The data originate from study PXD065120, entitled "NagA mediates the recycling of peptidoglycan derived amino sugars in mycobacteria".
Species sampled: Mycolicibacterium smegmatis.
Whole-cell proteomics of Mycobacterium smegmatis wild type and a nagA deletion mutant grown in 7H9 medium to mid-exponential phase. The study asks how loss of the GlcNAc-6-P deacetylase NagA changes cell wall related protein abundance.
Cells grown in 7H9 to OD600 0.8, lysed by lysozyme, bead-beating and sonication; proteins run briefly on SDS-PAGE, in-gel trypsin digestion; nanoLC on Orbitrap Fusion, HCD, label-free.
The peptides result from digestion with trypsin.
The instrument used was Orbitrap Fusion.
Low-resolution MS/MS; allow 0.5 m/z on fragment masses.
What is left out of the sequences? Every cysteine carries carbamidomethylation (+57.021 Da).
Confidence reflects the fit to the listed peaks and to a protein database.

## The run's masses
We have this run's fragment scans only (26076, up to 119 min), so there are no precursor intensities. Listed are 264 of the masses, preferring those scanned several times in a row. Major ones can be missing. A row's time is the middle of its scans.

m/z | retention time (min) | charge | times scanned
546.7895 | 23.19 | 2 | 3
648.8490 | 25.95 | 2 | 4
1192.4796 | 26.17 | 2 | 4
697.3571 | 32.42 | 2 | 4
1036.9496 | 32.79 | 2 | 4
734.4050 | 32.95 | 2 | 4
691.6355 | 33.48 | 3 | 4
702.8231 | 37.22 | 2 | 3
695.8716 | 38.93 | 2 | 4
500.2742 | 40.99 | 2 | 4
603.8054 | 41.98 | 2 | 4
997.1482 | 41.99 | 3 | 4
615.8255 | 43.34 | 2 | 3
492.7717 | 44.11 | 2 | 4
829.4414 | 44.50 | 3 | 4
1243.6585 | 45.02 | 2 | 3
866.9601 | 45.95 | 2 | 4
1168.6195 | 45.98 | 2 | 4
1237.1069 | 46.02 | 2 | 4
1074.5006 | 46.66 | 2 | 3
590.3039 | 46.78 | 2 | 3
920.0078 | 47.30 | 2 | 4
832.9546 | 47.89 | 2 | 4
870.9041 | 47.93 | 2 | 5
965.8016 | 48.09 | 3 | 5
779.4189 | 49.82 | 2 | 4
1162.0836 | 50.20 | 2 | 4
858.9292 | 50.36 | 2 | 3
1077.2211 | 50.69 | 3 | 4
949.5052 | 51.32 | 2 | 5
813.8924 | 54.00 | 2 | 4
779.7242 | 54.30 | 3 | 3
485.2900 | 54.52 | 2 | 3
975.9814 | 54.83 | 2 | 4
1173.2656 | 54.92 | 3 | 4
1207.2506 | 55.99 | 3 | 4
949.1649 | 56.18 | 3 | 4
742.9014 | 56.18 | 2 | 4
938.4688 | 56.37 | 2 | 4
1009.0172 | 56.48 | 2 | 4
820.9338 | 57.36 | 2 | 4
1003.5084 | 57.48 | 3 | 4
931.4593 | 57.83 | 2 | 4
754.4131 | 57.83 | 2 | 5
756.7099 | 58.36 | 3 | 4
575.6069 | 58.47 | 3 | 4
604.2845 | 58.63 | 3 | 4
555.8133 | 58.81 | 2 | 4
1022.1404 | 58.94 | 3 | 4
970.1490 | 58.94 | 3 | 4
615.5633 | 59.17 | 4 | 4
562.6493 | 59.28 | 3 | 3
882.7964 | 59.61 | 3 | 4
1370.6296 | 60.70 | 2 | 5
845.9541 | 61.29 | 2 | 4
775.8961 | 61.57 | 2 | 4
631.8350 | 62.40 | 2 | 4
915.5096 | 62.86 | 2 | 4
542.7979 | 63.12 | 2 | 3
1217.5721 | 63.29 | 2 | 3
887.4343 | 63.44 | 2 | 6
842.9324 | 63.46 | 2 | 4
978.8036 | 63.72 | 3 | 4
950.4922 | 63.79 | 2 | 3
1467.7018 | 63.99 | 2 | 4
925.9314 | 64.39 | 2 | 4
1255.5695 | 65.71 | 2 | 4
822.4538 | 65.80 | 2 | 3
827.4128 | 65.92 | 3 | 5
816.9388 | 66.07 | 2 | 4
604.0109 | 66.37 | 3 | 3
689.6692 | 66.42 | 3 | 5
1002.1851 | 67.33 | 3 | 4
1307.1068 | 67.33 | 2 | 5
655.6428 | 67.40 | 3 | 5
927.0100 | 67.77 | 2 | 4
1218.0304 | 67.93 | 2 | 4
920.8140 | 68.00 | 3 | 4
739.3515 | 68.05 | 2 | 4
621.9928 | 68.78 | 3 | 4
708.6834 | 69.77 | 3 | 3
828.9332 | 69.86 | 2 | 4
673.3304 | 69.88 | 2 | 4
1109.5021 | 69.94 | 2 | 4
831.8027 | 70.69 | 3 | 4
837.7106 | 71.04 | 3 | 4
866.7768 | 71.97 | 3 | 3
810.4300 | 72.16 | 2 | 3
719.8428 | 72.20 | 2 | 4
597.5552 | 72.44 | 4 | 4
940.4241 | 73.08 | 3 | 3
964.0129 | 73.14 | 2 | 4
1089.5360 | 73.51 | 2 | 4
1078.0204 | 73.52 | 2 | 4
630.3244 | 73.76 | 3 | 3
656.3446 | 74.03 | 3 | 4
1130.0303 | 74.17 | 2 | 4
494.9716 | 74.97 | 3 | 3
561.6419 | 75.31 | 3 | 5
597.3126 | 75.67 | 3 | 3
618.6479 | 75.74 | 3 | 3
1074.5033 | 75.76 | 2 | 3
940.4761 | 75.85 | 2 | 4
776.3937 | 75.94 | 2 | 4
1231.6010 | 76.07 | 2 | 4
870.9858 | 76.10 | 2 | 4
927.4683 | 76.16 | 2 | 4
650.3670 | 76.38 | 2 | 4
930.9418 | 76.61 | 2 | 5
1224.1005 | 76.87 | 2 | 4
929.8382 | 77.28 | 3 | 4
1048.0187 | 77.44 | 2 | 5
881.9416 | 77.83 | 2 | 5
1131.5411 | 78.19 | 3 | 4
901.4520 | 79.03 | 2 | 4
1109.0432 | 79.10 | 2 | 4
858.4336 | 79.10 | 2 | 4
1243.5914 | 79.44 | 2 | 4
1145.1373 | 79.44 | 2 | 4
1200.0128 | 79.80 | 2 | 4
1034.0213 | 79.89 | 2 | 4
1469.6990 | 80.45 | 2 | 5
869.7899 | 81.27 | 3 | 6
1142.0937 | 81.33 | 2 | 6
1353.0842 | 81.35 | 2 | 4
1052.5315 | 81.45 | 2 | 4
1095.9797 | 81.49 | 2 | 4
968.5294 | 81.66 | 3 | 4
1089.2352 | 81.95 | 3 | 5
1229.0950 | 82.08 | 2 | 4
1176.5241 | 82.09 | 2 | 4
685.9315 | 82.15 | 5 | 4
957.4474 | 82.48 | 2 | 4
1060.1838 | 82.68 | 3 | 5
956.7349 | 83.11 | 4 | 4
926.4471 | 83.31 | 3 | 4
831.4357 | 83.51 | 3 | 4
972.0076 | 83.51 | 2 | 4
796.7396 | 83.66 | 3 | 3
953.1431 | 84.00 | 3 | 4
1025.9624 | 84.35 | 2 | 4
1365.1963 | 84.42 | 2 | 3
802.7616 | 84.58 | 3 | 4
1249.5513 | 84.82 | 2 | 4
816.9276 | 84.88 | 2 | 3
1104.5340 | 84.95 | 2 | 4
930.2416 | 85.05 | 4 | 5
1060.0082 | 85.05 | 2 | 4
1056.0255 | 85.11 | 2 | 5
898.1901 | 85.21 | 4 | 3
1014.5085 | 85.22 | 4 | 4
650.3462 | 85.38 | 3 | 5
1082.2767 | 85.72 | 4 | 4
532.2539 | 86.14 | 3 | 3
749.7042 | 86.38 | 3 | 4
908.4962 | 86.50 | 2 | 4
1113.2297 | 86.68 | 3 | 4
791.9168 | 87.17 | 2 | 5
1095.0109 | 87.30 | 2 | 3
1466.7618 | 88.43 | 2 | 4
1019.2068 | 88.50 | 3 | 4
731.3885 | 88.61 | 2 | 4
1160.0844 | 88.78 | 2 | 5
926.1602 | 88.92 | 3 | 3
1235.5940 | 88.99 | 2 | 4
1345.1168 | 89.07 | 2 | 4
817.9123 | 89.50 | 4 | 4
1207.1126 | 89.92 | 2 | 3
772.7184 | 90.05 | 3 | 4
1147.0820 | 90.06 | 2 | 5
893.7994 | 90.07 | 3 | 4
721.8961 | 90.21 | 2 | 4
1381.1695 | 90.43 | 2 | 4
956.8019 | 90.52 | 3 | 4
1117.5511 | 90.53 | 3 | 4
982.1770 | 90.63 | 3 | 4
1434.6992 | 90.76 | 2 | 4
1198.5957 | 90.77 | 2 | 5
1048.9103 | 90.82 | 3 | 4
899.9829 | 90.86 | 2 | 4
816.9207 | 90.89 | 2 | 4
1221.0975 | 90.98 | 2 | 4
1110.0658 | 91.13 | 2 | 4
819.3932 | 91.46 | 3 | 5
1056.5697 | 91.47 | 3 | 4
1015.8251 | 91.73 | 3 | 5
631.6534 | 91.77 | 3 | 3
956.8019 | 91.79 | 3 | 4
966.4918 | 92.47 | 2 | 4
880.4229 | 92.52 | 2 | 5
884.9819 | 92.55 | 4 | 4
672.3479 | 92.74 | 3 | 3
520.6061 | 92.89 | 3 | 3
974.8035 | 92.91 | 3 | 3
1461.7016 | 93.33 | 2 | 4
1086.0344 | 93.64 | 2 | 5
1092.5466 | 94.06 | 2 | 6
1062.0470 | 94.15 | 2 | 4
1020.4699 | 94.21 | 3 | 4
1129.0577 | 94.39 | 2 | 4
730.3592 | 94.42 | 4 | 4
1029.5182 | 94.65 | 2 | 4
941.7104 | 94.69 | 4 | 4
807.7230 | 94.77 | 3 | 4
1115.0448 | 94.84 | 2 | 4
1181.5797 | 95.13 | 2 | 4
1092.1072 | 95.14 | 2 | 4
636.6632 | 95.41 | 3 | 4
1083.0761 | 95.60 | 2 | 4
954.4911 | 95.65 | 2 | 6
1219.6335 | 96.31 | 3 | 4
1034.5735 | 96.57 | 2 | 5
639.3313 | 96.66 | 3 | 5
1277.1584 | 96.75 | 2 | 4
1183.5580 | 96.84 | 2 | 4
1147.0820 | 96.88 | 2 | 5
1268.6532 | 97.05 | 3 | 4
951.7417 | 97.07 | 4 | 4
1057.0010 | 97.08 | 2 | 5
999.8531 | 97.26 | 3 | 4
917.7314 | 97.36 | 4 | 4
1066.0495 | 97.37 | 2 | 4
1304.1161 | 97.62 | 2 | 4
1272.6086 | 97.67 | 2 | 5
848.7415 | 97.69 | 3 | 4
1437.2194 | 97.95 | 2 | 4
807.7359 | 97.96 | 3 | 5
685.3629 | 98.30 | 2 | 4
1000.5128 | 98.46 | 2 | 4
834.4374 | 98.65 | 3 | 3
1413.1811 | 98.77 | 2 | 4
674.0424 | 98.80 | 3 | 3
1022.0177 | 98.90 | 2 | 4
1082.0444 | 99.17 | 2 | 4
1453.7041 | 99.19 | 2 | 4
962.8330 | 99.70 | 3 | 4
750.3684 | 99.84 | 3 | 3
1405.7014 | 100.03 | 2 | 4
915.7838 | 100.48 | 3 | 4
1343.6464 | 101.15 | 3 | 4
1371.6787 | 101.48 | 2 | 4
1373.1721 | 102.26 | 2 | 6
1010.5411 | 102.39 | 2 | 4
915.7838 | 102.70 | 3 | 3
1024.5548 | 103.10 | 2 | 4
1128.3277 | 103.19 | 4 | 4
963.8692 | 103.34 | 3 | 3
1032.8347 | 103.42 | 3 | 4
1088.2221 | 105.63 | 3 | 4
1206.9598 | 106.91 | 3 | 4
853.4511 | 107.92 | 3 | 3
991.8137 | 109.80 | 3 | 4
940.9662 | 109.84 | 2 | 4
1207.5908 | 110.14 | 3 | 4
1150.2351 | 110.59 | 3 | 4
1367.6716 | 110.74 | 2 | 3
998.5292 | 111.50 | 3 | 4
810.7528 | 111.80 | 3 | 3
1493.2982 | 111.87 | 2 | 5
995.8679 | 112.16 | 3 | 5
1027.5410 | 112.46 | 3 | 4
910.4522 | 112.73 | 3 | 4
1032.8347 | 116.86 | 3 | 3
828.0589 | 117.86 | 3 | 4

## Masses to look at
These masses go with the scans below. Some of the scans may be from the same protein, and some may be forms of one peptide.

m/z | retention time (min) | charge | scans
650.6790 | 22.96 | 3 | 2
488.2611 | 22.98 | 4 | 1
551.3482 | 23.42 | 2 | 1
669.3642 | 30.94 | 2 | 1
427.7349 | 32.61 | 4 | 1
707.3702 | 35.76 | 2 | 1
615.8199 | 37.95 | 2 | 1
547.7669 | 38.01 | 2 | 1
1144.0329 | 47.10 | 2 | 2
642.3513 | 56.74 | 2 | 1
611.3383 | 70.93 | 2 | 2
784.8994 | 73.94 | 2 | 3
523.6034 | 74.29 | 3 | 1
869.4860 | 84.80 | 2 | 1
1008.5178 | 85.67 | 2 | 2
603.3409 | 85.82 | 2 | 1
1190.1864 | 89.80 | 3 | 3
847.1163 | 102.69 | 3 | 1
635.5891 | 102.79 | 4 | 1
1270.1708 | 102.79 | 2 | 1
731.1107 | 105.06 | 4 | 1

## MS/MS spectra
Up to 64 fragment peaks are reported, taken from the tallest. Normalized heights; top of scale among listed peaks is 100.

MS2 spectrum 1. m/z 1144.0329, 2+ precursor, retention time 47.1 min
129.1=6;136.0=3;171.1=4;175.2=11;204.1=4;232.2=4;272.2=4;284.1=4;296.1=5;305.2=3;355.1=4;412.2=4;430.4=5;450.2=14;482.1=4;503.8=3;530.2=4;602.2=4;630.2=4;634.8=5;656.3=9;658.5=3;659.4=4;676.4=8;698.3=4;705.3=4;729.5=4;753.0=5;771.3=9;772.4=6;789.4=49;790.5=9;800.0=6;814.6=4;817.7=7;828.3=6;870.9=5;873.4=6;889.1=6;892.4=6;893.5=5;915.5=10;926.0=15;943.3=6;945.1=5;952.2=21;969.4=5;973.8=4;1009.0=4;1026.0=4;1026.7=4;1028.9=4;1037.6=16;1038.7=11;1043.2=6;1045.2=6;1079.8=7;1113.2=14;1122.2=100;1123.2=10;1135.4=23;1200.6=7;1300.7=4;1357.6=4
Suggested sequence: TPADRDDTSQPQADIPEQFR (prob. 99%)
Source protein: Lysine--tRNA ligase (lysS, A0R577)
Fragment annotation:
171.1 a2
175.2 y1
305.2 y2-NH3
450.2 y3
656.3 b6
659.4 y5-NH3
676.4 y5
771.3 b7
789.4 y6
790.5 y6 iso1
952.2 y16++
1045.2 y18++
1200.6 y10

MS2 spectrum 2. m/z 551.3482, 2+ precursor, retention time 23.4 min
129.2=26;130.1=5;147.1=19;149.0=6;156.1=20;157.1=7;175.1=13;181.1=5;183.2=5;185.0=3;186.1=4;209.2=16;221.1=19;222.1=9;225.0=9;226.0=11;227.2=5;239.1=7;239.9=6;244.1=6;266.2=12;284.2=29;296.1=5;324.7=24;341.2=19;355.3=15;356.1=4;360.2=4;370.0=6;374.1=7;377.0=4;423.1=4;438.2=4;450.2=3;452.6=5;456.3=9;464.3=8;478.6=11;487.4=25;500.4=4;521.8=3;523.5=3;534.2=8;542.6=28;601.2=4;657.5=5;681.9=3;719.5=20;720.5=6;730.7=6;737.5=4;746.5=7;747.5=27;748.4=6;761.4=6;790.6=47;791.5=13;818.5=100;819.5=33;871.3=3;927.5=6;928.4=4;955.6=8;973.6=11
Suggested sequence: ALRPLPVAHK (prob. 99%)
Source protein: Lysine--tRNA ligase (lysS, A0R577)
Fragment annotation:
129.2 y1-H2O
147.1 y1
185.0 b2
266.2 y2-H2O
284.2 y2
324.7 b6++
341.2 b3
355.3 y3
356.1 y3 iso1
438.2 b4
542.6 parent-H2O++
719.5 a7
747.5 b7
748.4 b7 iso1
761.4 y7
790.6 a8
818.5 b8
819.5 b8 iso1
955.6 b9

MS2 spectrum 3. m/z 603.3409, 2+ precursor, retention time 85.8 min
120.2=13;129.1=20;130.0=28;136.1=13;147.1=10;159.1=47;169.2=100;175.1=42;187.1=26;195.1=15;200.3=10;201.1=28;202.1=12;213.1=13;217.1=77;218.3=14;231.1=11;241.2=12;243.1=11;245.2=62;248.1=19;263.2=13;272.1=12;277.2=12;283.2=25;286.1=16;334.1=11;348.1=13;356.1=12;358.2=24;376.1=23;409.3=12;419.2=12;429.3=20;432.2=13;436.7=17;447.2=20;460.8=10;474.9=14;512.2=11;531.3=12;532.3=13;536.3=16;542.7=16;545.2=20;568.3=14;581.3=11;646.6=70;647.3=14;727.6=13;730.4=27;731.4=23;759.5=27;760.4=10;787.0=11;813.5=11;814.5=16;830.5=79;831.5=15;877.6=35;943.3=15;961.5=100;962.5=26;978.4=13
Suggested sequence: LMMALTGLSIR (prob. 99%)
Source protein: Lysine--tRNA ligase (lysS, A0R577)
Fragment annotation:
175.1 y1
217.1 a2
245.2 b2
348.1 a3
358.2 b3-H2O or y3-NH3
376.1 b3
419.2 a4
429.3 b4-H2O
447.2 b4
545.2 y5
646.6 y6
759.5 y7
760.4 y7 iso1
813.5 b8-H2O or y8-NH3
830.5 y8
961.5 y9
962.5 y9 iso1

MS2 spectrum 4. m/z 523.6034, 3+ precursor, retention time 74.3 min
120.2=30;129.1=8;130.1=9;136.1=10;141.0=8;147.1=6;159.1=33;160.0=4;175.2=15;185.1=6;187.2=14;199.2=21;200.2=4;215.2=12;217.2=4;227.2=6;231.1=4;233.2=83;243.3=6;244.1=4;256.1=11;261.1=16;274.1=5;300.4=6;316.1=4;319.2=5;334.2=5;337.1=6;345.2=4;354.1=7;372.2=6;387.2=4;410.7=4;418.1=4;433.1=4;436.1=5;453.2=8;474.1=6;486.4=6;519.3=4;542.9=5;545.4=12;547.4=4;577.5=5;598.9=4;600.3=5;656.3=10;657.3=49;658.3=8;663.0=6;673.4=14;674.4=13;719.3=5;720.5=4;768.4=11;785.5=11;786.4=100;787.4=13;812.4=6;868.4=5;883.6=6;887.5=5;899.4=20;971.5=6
Suggested sequence: LIEELWEHTVGDK (prob. 99%)
Source protein: Lysine--tRNA ligase (lysS, A0R577)
Fragment annotation:
129.1 y1-H2O
130.1 y1-NH3
147.1 y1
159.1 immonium W
199.2 a2
227.2 b2
319.2 y3
519.3 y5
542.9 y9++
656.3 y6
768.4 y7-NH3
785.5 y7
971.5 y8

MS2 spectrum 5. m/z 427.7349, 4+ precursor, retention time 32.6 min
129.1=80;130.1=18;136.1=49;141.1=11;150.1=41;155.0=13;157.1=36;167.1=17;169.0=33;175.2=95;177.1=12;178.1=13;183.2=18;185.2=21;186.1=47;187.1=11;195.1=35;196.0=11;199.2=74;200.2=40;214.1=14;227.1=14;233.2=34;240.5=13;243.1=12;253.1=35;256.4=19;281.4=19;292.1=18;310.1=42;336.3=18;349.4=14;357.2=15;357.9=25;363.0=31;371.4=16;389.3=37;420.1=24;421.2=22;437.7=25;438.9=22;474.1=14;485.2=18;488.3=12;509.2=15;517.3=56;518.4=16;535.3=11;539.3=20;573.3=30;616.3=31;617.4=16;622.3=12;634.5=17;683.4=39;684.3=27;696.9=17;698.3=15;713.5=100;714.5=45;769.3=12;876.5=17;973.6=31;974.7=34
Suggested sequence: LLAQGHDPYPVKVDR (prob. 99%)
Source protein: Lysine--tRNA ligase (lysS, A0R577)
Fragment annotation:
136.1 immonium Y
157.1 y1-H2O
175.2 y1
195.1 y3++
199.2 a2
227.1 b2
357.2 y6++
389.3 y3
517.3 y4
518.4 y4 iso1
616.3 y5
617.4 y5 iso1
713.5 y6
714.5 y6 iso1
876.5 y7
973.6 y8

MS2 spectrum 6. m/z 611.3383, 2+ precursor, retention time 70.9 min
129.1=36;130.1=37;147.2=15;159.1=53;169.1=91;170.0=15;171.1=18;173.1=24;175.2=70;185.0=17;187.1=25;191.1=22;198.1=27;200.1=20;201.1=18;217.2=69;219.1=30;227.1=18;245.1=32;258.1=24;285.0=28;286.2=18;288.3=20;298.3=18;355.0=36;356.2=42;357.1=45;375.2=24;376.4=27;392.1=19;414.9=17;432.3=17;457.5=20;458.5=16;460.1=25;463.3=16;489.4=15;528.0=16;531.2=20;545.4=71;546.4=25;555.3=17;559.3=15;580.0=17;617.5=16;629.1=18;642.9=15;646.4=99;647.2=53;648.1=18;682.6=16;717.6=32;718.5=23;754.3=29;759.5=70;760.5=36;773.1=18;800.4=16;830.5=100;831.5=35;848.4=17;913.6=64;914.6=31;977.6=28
Against scan 3, this peptide measures about 15.99 Da heavier. The peaks in common include that scan's b2, y1, y5, y6, y7 and y8. Moved by the same mass: that scan's b3 to 392.1, b4 to 463.3, y9 to 977.6.
Suggested sequence: LMM(+15.99)ALTGLSIR (prob. 99%)
Source protein: Lysine--tRNA ligase (lysS, A0R577)
Fragment annotation:
175.2 y1
217.2 a2
227.1 b2-H2O
245.1 b2
288.3 y2
375.2 y3
392.1 b3
463.3 b4
489.4 y9++
545.4 y5
546.4 y5 iso1
646.4 y6
647.2 y6 iso1
759.5 y7
760.5 y7 iso1
830.5 y8
831.5 y8 iso1
977.6 y9

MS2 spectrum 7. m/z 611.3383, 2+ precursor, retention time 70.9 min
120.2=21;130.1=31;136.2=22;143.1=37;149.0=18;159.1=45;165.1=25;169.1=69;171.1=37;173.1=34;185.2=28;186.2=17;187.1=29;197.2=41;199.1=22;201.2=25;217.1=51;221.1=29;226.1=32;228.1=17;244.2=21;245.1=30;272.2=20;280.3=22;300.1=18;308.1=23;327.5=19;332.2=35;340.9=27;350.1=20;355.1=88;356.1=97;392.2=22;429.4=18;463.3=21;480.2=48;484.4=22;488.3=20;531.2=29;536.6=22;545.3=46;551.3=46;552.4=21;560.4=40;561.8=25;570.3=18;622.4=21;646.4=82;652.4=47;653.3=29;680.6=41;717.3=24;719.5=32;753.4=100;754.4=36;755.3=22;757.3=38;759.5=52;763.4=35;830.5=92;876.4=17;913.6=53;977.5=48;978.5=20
The same precursor as scan 6 and at about the same time. The peaks in common include scan 6's b2, b3, b4, y5, y6, y7, y8 and y9.
Suggested sequence: LMM(+15.99)ALTGLSIR (prob. 98%)
Source protein: Lysine--tRNA ligase (lysS, A0R577)
Fragment annotation:
217.1 a2
245.1 b2
392.2 b3
463.3 b4
488.3 y4
545.3 y5
646.4 y6
759.5 y7
830.5 y8
977.5 y9
978.5 y9 iso1

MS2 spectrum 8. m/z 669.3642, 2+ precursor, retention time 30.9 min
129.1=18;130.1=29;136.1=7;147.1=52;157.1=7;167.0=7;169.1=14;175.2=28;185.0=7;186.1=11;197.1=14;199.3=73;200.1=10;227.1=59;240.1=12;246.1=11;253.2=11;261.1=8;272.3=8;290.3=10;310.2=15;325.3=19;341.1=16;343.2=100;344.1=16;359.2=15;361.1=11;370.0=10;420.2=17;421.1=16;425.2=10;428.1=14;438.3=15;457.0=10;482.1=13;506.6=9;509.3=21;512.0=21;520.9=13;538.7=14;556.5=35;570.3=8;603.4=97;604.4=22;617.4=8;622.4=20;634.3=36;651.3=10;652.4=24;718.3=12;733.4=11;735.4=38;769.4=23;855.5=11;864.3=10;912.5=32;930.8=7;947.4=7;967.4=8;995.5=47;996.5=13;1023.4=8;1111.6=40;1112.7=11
Against scan 5, this peptide measures about 370.20 Da lighter. Recurring here: that scan's b2. Moved by the same mass: scan 5's y4 to 147.1 (y1 here), y5 to 246.1 (y2 here), y6 to 343.2 (y3 here), y8 to 603.4 (y5 here).
Suggested sequence: LLAQGHDPYPVK (prob. 99%)
Source protein: Lysine--tRNA ligase (lysS, A0R577)
Fragment annotation:
129.1 y1-H2O
130.1 y1-NH3
136.1 immonium Y
147.1 y1
199.3 a2
227.1 b2
246.1 y2
325.3 y3-H2O
343.2 y3
428.1 y7++
457.0 y8++
520.9 y9++
556.5 y10++
603.4 y5
604.4 y5 iso1
718.3 y6
735.4 b7
855.5 y7
912.5 y8
995.5 b9
996.5 b9 iso1
1023.4 y9-NH3
1111.6 y10
1112.7 y10 iso1

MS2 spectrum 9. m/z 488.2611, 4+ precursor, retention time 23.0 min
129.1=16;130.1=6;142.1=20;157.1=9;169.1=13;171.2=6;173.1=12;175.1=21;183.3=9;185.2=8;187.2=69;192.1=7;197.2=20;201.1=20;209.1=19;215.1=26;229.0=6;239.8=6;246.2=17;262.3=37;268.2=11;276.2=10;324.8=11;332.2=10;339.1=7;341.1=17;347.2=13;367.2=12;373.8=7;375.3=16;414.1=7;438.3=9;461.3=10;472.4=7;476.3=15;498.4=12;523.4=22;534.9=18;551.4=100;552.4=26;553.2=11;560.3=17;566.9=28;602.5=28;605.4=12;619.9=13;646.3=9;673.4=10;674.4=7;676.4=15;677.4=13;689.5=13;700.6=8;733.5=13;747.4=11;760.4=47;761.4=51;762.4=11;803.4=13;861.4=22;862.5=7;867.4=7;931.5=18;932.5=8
Relative to scan 2, the neutral mass is about 848.33 Da heavier. Recurring here: scan 2's b2, b4, b6++ and b7.
Suggested sequence: ALRPLPVAHKEM(+15.99)SEEAR (prob. 99%)
Source protein: Lysine--tRNA ligase (lysS, A0R577)
Fragment annotation:
157.1 a2 or y1-H2O
171.2 b3++
175.1 y1
185.2 b2
246.2 y2
276.2 b5++
324.8 b6++
375.3 y3
438.3 b4
498.4 y8++
523.4 a5
551.4 b5
552.4 b5 iso1
566.9 y9++
602.5 y10++
700.6 y12++
747.4 b7
867.4 y7

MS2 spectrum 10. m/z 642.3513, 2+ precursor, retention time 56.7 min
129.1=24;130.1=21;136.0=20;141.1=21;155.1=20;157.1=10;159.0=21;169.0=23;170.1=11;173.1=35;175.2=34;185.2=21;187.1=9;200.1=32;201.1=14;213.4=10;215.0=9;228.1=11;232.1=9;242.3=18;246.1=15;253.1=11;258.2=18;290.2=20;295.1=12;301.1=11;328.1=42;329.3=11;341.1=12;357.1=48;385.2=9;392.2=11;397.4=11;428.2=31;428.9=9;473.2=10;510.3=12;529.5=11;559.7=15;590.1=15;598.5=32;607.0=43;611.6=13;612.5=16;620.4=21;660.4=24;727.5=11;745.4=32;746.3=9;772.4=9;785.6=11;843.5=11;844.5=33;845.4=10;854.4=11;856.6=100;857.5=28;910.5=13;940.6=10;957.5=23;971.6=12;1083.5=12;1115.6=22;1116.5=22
Suggested sequence: APGSDPVTSLALR (prob. 99%)
Source protein: Luciferase-like monooxygenase (MSMEI_4902, I7GDC7)
Fragment annotation:
141.1 a2
157.1 y1-H2O
169.0 b2
175.2 y1
295.1 b4-H2O
428.2 b5
428.9 y8++
607.0 y12++
660.4 y6
856.6 y8
857.5 y8 iso1
971.6 y9
1115.6 y11

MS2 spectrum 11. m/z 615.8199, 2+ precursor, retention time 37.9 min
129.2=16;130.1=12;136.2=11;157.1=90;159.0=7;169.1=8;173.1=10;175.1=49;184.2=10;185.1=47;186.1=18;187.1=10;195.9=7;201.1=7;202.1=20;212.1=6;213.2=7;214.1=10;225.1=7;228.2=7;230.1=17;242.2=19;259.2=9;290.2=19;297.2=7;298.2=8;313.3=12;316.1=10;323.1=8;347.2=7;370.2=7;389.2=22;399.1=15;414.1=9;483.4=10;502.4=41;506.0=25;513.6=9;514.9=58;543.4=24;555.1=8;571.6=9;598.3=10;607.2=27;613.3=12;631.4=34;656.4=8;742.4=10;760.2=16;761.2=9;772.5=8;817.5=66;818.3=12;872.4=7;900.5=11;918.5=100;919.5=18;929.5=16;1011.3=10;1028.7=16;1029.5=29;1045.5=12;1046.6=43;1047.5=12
Suggested sequence: ALQTGEELVDR (prob. 99%)
Source protein: 3-hydroxybutyryl-CoA dehydrogenase (MSMEG_4115, A0QZQ9)
Fragment annotation:
157.1 a2 or y1-H2O
175.1 y1
185.1 b2
290.2 y2
313.3 b3
316.1 y5++
389.2 y3
414.1 b4
502.4 y4
514.9 y9-H2O++
631.4 y5
817.5 y7
818.3 y7 iso1
900.5 y8-H2O
918.5 y8
919.5 y8 iso1
1029.5 y9-NH3
1046.6 y9
1047.5 y9 iso1

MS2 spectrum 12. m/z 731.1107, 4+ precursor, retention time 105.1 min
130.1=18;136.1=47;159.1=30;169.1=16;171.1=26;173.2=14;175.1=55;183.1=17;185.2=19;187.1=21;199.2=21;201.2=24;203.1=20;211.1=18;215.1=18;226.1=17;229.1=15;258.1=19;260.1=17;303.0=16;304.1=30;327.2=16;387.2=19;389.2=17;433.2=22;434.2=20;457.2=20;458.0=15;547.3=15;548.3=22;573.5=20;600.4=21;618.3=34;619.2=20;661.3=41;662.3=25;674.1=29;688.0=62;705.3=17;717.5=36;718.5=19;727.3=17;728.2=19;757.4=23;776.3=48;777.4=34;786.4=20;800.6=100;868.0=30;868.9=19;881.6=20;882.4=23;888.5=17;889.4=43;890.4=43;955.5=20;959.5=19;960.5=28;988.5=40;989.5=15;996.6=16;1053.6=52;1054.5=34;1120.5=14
Suggested sequence: GAAGRDDRDIEAFPQYLDDVVALMGAR (prob. 99%)
Source protein: Luciferase-like monooxygenase (MSMEI_4902, I7GDC7)
Fragment annotation:
136.1 immonium Y
175.1 y1
229.1 y2-NH3 or a4
303.0 y3
547.3 y5
600.4 y6-H2O
618.3 y6
688.0 b13++
717.5 y7
718.5 y7 iso1
800.6 b15++
882.4 b16++
889.4 y23+++
1053.6 b19++

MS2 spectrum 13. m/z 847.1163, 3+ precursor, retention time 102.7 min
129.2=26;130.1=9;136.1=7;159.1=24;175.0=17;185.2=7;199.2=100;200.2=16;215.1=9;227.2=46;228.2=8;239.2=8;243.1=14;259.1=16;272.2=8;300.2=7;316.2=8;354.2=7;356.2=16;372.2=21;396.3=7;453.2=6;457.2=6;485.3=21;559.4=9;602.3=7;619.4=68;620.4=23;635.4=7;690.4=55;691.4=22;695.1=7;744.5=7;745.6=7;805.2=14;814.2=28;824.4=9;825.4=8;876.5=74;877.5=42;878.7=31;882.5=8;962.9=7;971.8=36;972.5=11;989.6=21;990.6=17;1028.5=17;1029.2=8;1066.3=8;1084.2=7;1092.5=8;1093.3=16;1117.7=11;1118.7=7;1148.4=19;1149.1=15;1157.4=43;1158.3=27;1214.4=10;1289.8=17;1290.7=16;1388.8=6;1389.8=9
Against scan 4, this peptide measures about 970.54 Da heavier. Recurring here: that scan's b2. Moved by the same mass, divided by the ion's charge: scan 4's y1 to 1117.7 (y9 here), y3 to 1289.8 (y11 here), y9++ to 1028.5 (y17++ here).
Suggested sequence: LIEELWEHTVGDKLWAPTFVR (prob. 99%)
Source protein: Lysine--tRNA ligase (lysS, A0R577)
Fragment annotation:
159.1 immonium W
175.0 y1
199.2 a2
227.2 b2
356.2 b3
485.3 b4
559.4 y9++
602.3 y5-NH3
619.4 y5
620.4 y5 iso1
690.4 y6
691.4 y6 iso1
695.1 y12++
805.2 y14-H2O++
814.2 y14++
876.5 y7
877.5 y7 iso1
878.7 y15++
971.8 y16++
972.5 y8-NH3
989.6 y8
990.6 y8 iso1
1028.5 y17++
1092.5 y18++
1117.7 y9
1118.7 y9 iso1
1157.4 y19++
1289.8 y11
1290.7 y11 iso1
1388.8 y12

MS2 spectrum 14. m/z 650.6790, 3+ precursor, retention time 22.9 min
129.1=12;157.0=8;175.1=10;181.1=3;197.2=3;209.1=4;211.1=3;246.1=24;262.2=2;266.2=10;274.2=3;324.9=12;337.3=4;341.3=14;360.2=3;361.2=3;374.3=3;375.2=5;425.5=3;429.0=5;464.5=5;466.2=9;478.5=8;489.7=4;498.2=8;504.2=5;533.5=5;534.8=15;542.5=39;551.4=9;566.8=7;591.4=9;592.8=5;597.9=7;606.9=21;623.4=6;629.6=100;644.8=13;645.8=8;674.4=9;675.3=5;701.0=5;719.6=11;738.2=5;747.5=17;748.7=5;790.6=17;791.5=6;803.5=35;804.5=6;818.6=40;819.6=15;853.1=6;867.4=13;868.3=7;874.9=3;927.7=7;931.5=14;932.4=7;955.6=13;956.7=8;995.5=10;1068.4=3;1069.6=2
The same neutral mass as scan 9, in a different charge state and at about the same time. The peaks in common include that scan's b6++, b7, y1, y2, y3, y7, y8++ and y9++.
Suggested sequence: ALRPLPVAHKEM(+15.99)SEEAR (prob. 99%)
Source protein: Lysine--tRNA ligase (lysS, A0R577)
Fragment annotation:
175.1 y1
246.1 y2
324.9 b6++
341.3 b3
374.3 b7++
375.2 y3
478.5 b9++
498.2 y8++
504.2 y4
542.5 b10++
551.4 b5
566.8 y9++
591.4 y5
597.9 b11-H2O++
606.9 b11++
644.8 parent-H2O+++
719.6 a7
747.5 b7
748.7 b7 iso1
818.6 b8
819.6 b8 iso1
853.1 b15++
867.4 y7
868.3 y7 iso1
955.6 b9
956.7 b9 iso1
995.5 y8

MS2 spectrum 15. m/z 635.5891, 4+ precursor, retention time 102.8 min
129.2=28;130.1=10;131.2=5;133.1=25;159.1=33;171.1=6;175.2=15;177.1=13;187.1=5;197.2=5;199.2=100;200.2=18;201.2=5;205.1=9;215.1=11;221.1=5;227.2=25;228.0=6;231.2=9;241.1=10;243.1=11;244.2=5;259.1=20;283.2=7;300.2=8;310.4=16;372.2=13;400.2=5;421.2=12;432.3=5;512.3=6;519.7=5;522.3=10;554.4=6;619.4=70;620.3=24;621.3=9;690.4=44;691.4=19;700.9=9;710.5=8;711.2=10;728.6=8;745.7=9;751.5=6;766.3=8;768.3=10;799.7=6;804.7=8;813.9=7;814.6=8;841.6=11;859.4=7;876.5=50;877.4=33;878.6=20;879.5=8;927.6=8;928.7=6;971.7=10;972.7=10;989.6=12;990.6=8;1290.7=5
The same neutral mass as scan 13, at another charge and at about the same time. Recurring here: scan 13's b2, y1, y5, y6, y7, y8, y14++ and y16++.
Suggested sequence: LIEELWEHTVGDKLWAPTFVR (prob. 99%)
Source protein: Lysine--tRNA ligase (lysS, A0R577)
Fragment annotation:
159.1 immonium W
175.2 y1
199.2 a2
227.2 b2
243.1 b4++
310.4 y5++
421.2 y3
522.3 y4
619.4 y5
620.3 y5 iso1
690.4 y6
691.4 y6 iso1
745.7 y13++
813.9 y14++
859.4 y7-NH3
876.5 y7
877.4 y7 iso1
971.7 y16++
989.6 y8
990.6 y8 iso1

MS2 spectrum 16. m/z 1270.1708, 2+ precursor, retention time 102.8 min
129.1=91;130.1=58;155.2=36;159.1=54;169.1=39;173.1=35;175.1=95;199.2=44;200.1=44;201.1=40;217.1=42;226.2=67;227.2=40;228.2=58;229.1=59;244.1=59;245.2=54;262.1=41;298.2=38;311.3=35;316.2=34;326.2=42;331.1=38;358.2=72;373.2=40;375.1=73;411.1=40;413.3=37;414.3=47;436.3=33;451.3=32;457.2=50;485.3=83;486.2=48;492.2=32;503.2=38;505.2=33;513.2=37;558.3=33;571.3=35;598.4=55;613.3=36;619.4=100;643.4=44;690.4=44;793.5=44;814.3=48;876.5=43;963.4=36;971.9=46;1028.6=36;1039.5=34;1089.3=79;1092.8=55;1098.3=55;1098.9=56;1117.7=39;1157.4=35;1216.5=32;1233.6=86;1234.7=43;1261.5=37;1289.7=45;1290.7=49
Same neutral mass as scan 13, in a different charge state and at about the same time. The peaks in common include that scan's y5, y6, y7, y9, y11, y14++, y18++ and y19++.
Suggested sequence: LIEELWEHTVGDKLWAPTFVR (prob. 99%)
Source protein: Lysine--tRNA ligase (lysS, A0R577)
Fragment annotation:
159.1 immonium W
175.1 y1
199.2 a2
485.3 b4
598.4 b5
619.4 y5
690.4 y6
814.3 y14++
876.5 y7
1092.8 y18++
1117.7 y9
1157.4 y19++
1261.5 parent-H2O++
1289.7 y11

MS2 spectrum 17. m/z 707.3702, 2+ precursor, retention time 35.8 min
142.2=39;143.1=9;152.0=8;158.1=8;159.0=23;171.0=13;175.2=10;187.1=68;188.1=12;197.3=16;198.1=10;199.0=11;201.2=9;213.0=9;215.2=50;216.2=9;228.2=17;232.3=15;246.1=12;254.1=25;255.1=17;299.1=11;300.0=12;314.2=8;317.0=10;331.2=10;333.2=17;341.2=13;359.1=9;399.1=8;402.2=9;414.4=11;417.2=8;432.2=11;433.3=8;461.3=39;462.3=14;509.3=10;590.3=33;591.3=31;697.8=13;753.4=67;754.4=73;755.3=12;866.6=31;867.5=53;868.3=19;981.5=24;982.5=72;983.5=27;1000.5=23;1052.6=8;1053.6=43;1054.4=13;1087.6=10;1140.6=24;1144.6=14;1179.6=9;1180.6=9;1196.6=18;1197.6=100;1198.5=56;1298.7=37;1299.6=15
Suggested sequence: AVVGSPTEAAEQVR (prob. 90%)
Source protein: Luciferase-like monooxygenase (MSMEI_4902, I7GDC7)
Fragment annotation:
158.1 y1-NH3
171.0 b2
175.2 y1
299.1 a4
402.2 y3
414.4 b5
1000.5 y9
1087.6 y10
1140.6 b12
1144.6 y11

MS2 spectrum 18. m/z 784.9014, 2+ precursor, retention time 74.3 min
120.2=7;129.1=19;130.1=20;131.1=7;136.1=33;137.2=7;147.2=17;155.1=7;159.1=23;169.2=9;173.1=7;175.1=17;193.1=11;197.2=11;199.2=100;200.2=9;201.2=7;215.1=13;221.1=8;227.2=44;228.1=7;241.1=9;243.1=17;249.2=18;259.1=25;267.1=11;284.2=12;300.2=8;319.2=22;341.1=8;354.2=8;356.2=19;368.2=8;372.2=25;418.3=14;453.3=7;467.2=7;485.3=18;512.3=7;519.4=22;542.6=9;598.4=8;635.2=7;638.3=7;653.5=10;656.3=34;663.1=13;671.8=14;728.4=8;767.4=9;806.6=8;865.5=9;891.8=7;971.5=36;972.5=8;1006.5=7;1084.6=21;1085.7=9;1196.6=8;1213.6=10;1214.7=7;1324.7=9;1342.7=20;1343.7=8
The same neutral mass as scan 4, at another charge and at about the same time. Shared peaks include scan 4's b2, y1, y3, y5, y6 and y8.
Suggested sequence: LIEELWEHTVGDK (prob. 99%)
Source protein: Lysine--tRNA ligase (lysS, A0R577)
Fragment annotation:
129.1 y1-H2O
130.1 y1-NH3
147.2 y1
159.1 immonium W
199.2 a2
227.2 b2
319.2 y3
356.2 b3
418.3 y4
467.2 b4-H2O
485.3 b4
519.4 y5
598.4 b5
638.3 y6-H2O
656.3 y6
671.8 y11++
728.4 y12++
767.4 y7-H2O
971.5 y8
972.5 y8 iso1
1084.6 y9
1085.7 y9 iso1
1196.6 y10-NH3
1213.6 y10
1214.7 y10 iso1
1324.7 y11-H2O
1342.7 y11
1343.7 y11 iso1

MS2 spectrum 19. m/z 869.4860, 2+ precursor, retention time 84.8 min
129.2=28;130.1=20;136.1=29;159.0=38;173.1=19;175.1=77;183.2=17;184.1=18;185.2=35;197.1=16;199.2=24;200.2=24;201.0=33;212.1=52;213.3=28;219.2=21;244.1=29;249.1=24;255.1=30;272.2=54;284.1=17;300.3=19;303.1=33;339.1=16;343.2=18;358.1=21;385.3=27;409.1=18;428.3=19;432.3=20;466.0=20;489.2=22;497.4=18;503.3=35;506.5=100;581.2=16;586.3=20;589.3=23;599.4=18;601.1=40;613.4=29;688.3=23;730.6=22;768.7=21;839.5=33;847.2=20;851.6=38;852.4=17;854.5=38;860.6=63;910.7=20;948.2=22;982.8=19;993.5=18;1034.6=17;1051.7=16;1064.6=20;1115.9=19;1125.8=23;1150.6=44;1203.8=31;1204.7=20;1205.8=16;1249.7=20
Suggested sequence: LWQIADRLEVEIPR (prob. 99%)
Source protein: Lysine--tRNA ligase (lysS, A0R577)
Fragment annotation:
159.0 immonium W
175.1 y1
272.2 y2 or a2
300.3 b2
385.3 y3
428.3 b3
497.4 y4-NH3 or y8-H2O++
506.5 y8++
599.4 y10++
613.4 y5
860.6 parent-H2O++
1125.8 b9

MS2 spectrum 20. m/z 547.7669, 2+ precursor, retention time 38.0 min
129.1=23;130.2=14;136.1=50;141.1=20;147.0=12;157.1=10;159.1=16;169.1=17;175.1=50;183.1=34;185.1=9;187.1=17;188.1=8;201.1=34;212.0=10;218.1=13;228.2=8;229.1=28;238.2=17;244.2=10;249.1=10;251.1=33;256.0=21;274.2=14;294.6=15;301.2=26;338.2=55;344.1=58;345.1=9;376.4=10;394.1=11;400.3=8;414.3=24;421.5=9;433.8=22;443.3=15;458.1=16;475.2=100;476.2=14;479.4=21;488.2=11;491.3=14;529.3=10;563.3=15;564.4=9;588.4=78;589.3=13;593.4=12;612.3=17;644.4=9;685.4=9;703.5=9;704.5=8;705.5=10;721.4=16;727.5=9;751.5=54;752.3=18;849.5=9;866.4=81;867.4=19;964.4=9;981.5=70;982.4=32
Suggested sequence: LDDYLHYR (prob. 99%)
Source protein: Oligoribonuclease (orn, A0R1E6)
Fragment annotation:
136.1 immonium Y
157.1 y1-H2O
175.1 y1
201.1 a2
229.1 b2
338.2 y2
344.1 b3
376.4 y5++
433.8 y6++
475.2 y3
476.2 y3 iso1
491.3 y7++
588.4 y4
589.3 y4 iso1
751.5 y5
866.4 y6
867.4 y6 iso1
964.4 y7-NH3
981.5 y7
982.4 y7 iso1

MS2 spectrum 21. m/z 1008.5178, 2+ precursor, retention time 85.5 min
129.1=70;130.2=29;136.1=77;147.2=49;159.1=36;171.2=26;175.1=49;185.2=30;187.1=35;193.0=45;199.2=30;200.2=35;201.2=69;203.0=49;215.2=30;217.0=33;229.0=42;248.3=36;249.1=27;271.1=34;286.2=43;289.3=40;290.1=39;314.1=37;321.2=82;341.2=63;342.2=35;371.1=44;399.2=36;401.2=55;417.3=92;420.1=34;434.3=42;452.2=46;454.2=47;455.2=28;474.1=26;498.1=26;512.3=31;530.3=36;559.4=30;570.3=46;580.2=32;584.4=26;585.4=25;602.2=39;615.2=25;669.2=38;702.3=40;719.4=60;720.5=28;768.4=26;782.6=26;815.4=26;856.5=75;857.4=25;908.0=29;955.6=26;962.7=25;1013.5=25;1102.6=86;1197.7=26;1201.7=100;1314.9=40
Suggested sequence: SDVDLGDIVFVHGEVISSK (prob. 99%)
Source protein: Lysine--tRNA ligase (lysS, A0R577)
Fragment annotation:
129.1 y1-H2O
147.2 y1
175.1 a2
185.2 b2-H2O
203.0 b2
321.2 y3
399.2 b4-H2O
417.3 b4
434.3 y4
512.3 b5-H2O
530.3 b5
559.4 a6
702.3 b7
719.4 y7
720.5 y7 iso1
815.4 b8
856.5 y8
857.4 y8 iso1
955.6 y9
1102.6 y10
1201.7 y11
1314.9 y12

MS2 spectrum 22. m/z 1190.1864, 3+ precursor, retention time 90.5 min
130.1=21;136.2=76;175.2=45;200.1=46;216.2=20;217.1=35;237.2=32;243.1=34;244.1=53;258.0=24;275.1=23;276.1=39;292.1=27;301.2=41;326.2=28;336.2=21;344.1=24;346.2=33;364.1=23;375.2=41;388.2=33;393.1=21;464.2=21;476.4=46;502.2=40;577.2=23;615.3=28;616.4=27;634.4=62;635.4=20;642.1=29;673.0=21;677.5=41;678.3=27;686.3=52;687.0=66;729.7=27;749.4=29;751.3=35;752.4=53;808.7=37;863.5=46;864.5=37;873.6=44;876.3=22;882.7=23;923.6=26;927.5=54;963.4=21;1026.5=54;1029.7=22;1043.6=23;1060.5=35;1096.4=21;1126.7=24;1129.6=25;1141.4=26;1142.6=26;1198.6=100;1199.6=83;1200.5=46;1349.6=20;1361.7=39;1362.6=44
Suggested sequence: NEGVDSTHSPEFAMLETYQAYGDYNDSATVTR (prob. 99%)
Source protein: Lysine--tRNA ligase (lysS, A0R577)
Fragment annotation:
136.2 immonium Y
175.2 y1
216.2 a2
244.1 b2
276.1 y2
301.2 b3
375.2 y3
464.2 b9++
476.4 y4
577.2 b11++
634.4 y6
635.4 y6 iso1
686.3 b13++ or b7-NH3
749.4 y7
808.7 b15++
863.5 y8
923.6 b17++
927.5 b9
1026.5 y9
1141.4 y10
1198.6 y11
1199.6 y11 iso1
1361.7 y12

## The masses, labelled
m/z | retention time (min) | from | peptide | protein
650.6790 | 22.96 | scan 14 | ALRPLPVAHKEM(+15.99)SEEAR | lysS
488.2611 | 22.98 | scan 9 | ALRPLPVAHKEM(+15.99)SEEAR | lysS
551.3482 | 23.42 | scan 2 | ALRPLPVAHK | lysS
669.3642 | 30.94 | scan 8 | LLAQGHDPYPVK | lysS
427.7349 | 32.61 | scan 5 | LLAQGHDPYPVKVDR | lysS
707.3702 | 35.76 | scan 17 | AVVGSPTEAAEQVR | Luciferase-like monooxygenase (I7GDC7)
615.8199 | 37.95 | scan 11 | ALQTGEELVDR | 3-hydroxybutyryl-CoA dehydrogenase (A0QZQ9)
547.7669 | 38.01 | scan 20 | LDDYLHYR | orn
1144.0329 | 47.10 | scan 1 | TPADRDDTSQPQADIPEQFR | lysS
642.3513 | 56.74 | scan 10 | APGSDPVTSLALR | Luciferase-like monooxygenase (I7GDC7)
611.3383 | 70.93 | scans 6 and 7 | LMM(+15.99)ALTGLSIR | lysS
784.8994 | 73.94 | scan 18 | LIEELWEHTVGDK | lysS
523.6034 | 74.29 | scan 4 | LIEELWEHTVGDK | lysS
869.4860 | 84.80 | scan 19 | LWQIADRLEVEIPR | lysS
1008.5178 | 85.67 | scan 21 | SDVDLGDIVFVHGEVISSK | lysS
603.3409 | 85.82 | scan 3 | LMMALTGLSIR | lysS
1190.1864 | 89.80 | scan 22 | NEGVDSTHSPEFAMLETYQAYGDYNDSATVTR | lysS
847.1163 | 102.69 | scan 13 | LIEELWEHTVGDKLWAPTFVR | lysS
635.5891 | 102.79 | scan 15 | LIEELWEHTVGDKLWAPTFVR | lysS
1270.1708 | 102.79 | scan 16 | LIEELWEHTVGDKLWAPTFVR | lysS
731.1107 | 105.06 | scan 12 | GAAGRDDRDIEAFPQYLDDVVALMGAR | Luciferase-like monooxygenase (I7GDC7)

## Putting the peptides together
- Scans 1, 2, 3, 4, 5, 6, 7, 8, 9, 13, 14, 15, 16, 18, 19, 21 and 22: 11 peptides of Lysine--tRNA ligase (lysS, A0R577). These scans cover residues 2-21, 30-44, 115-133, 150-166, 264-295, 351-364, 373-393 and 484-494 of its 507 residues.
- Scans 10, 12 and 17: 3 peptides of Luciferase-like monooxygenase (MSMEI_4902, I7GDC7). These scans cover residues 108-147 and 293-306 of its 349 residues.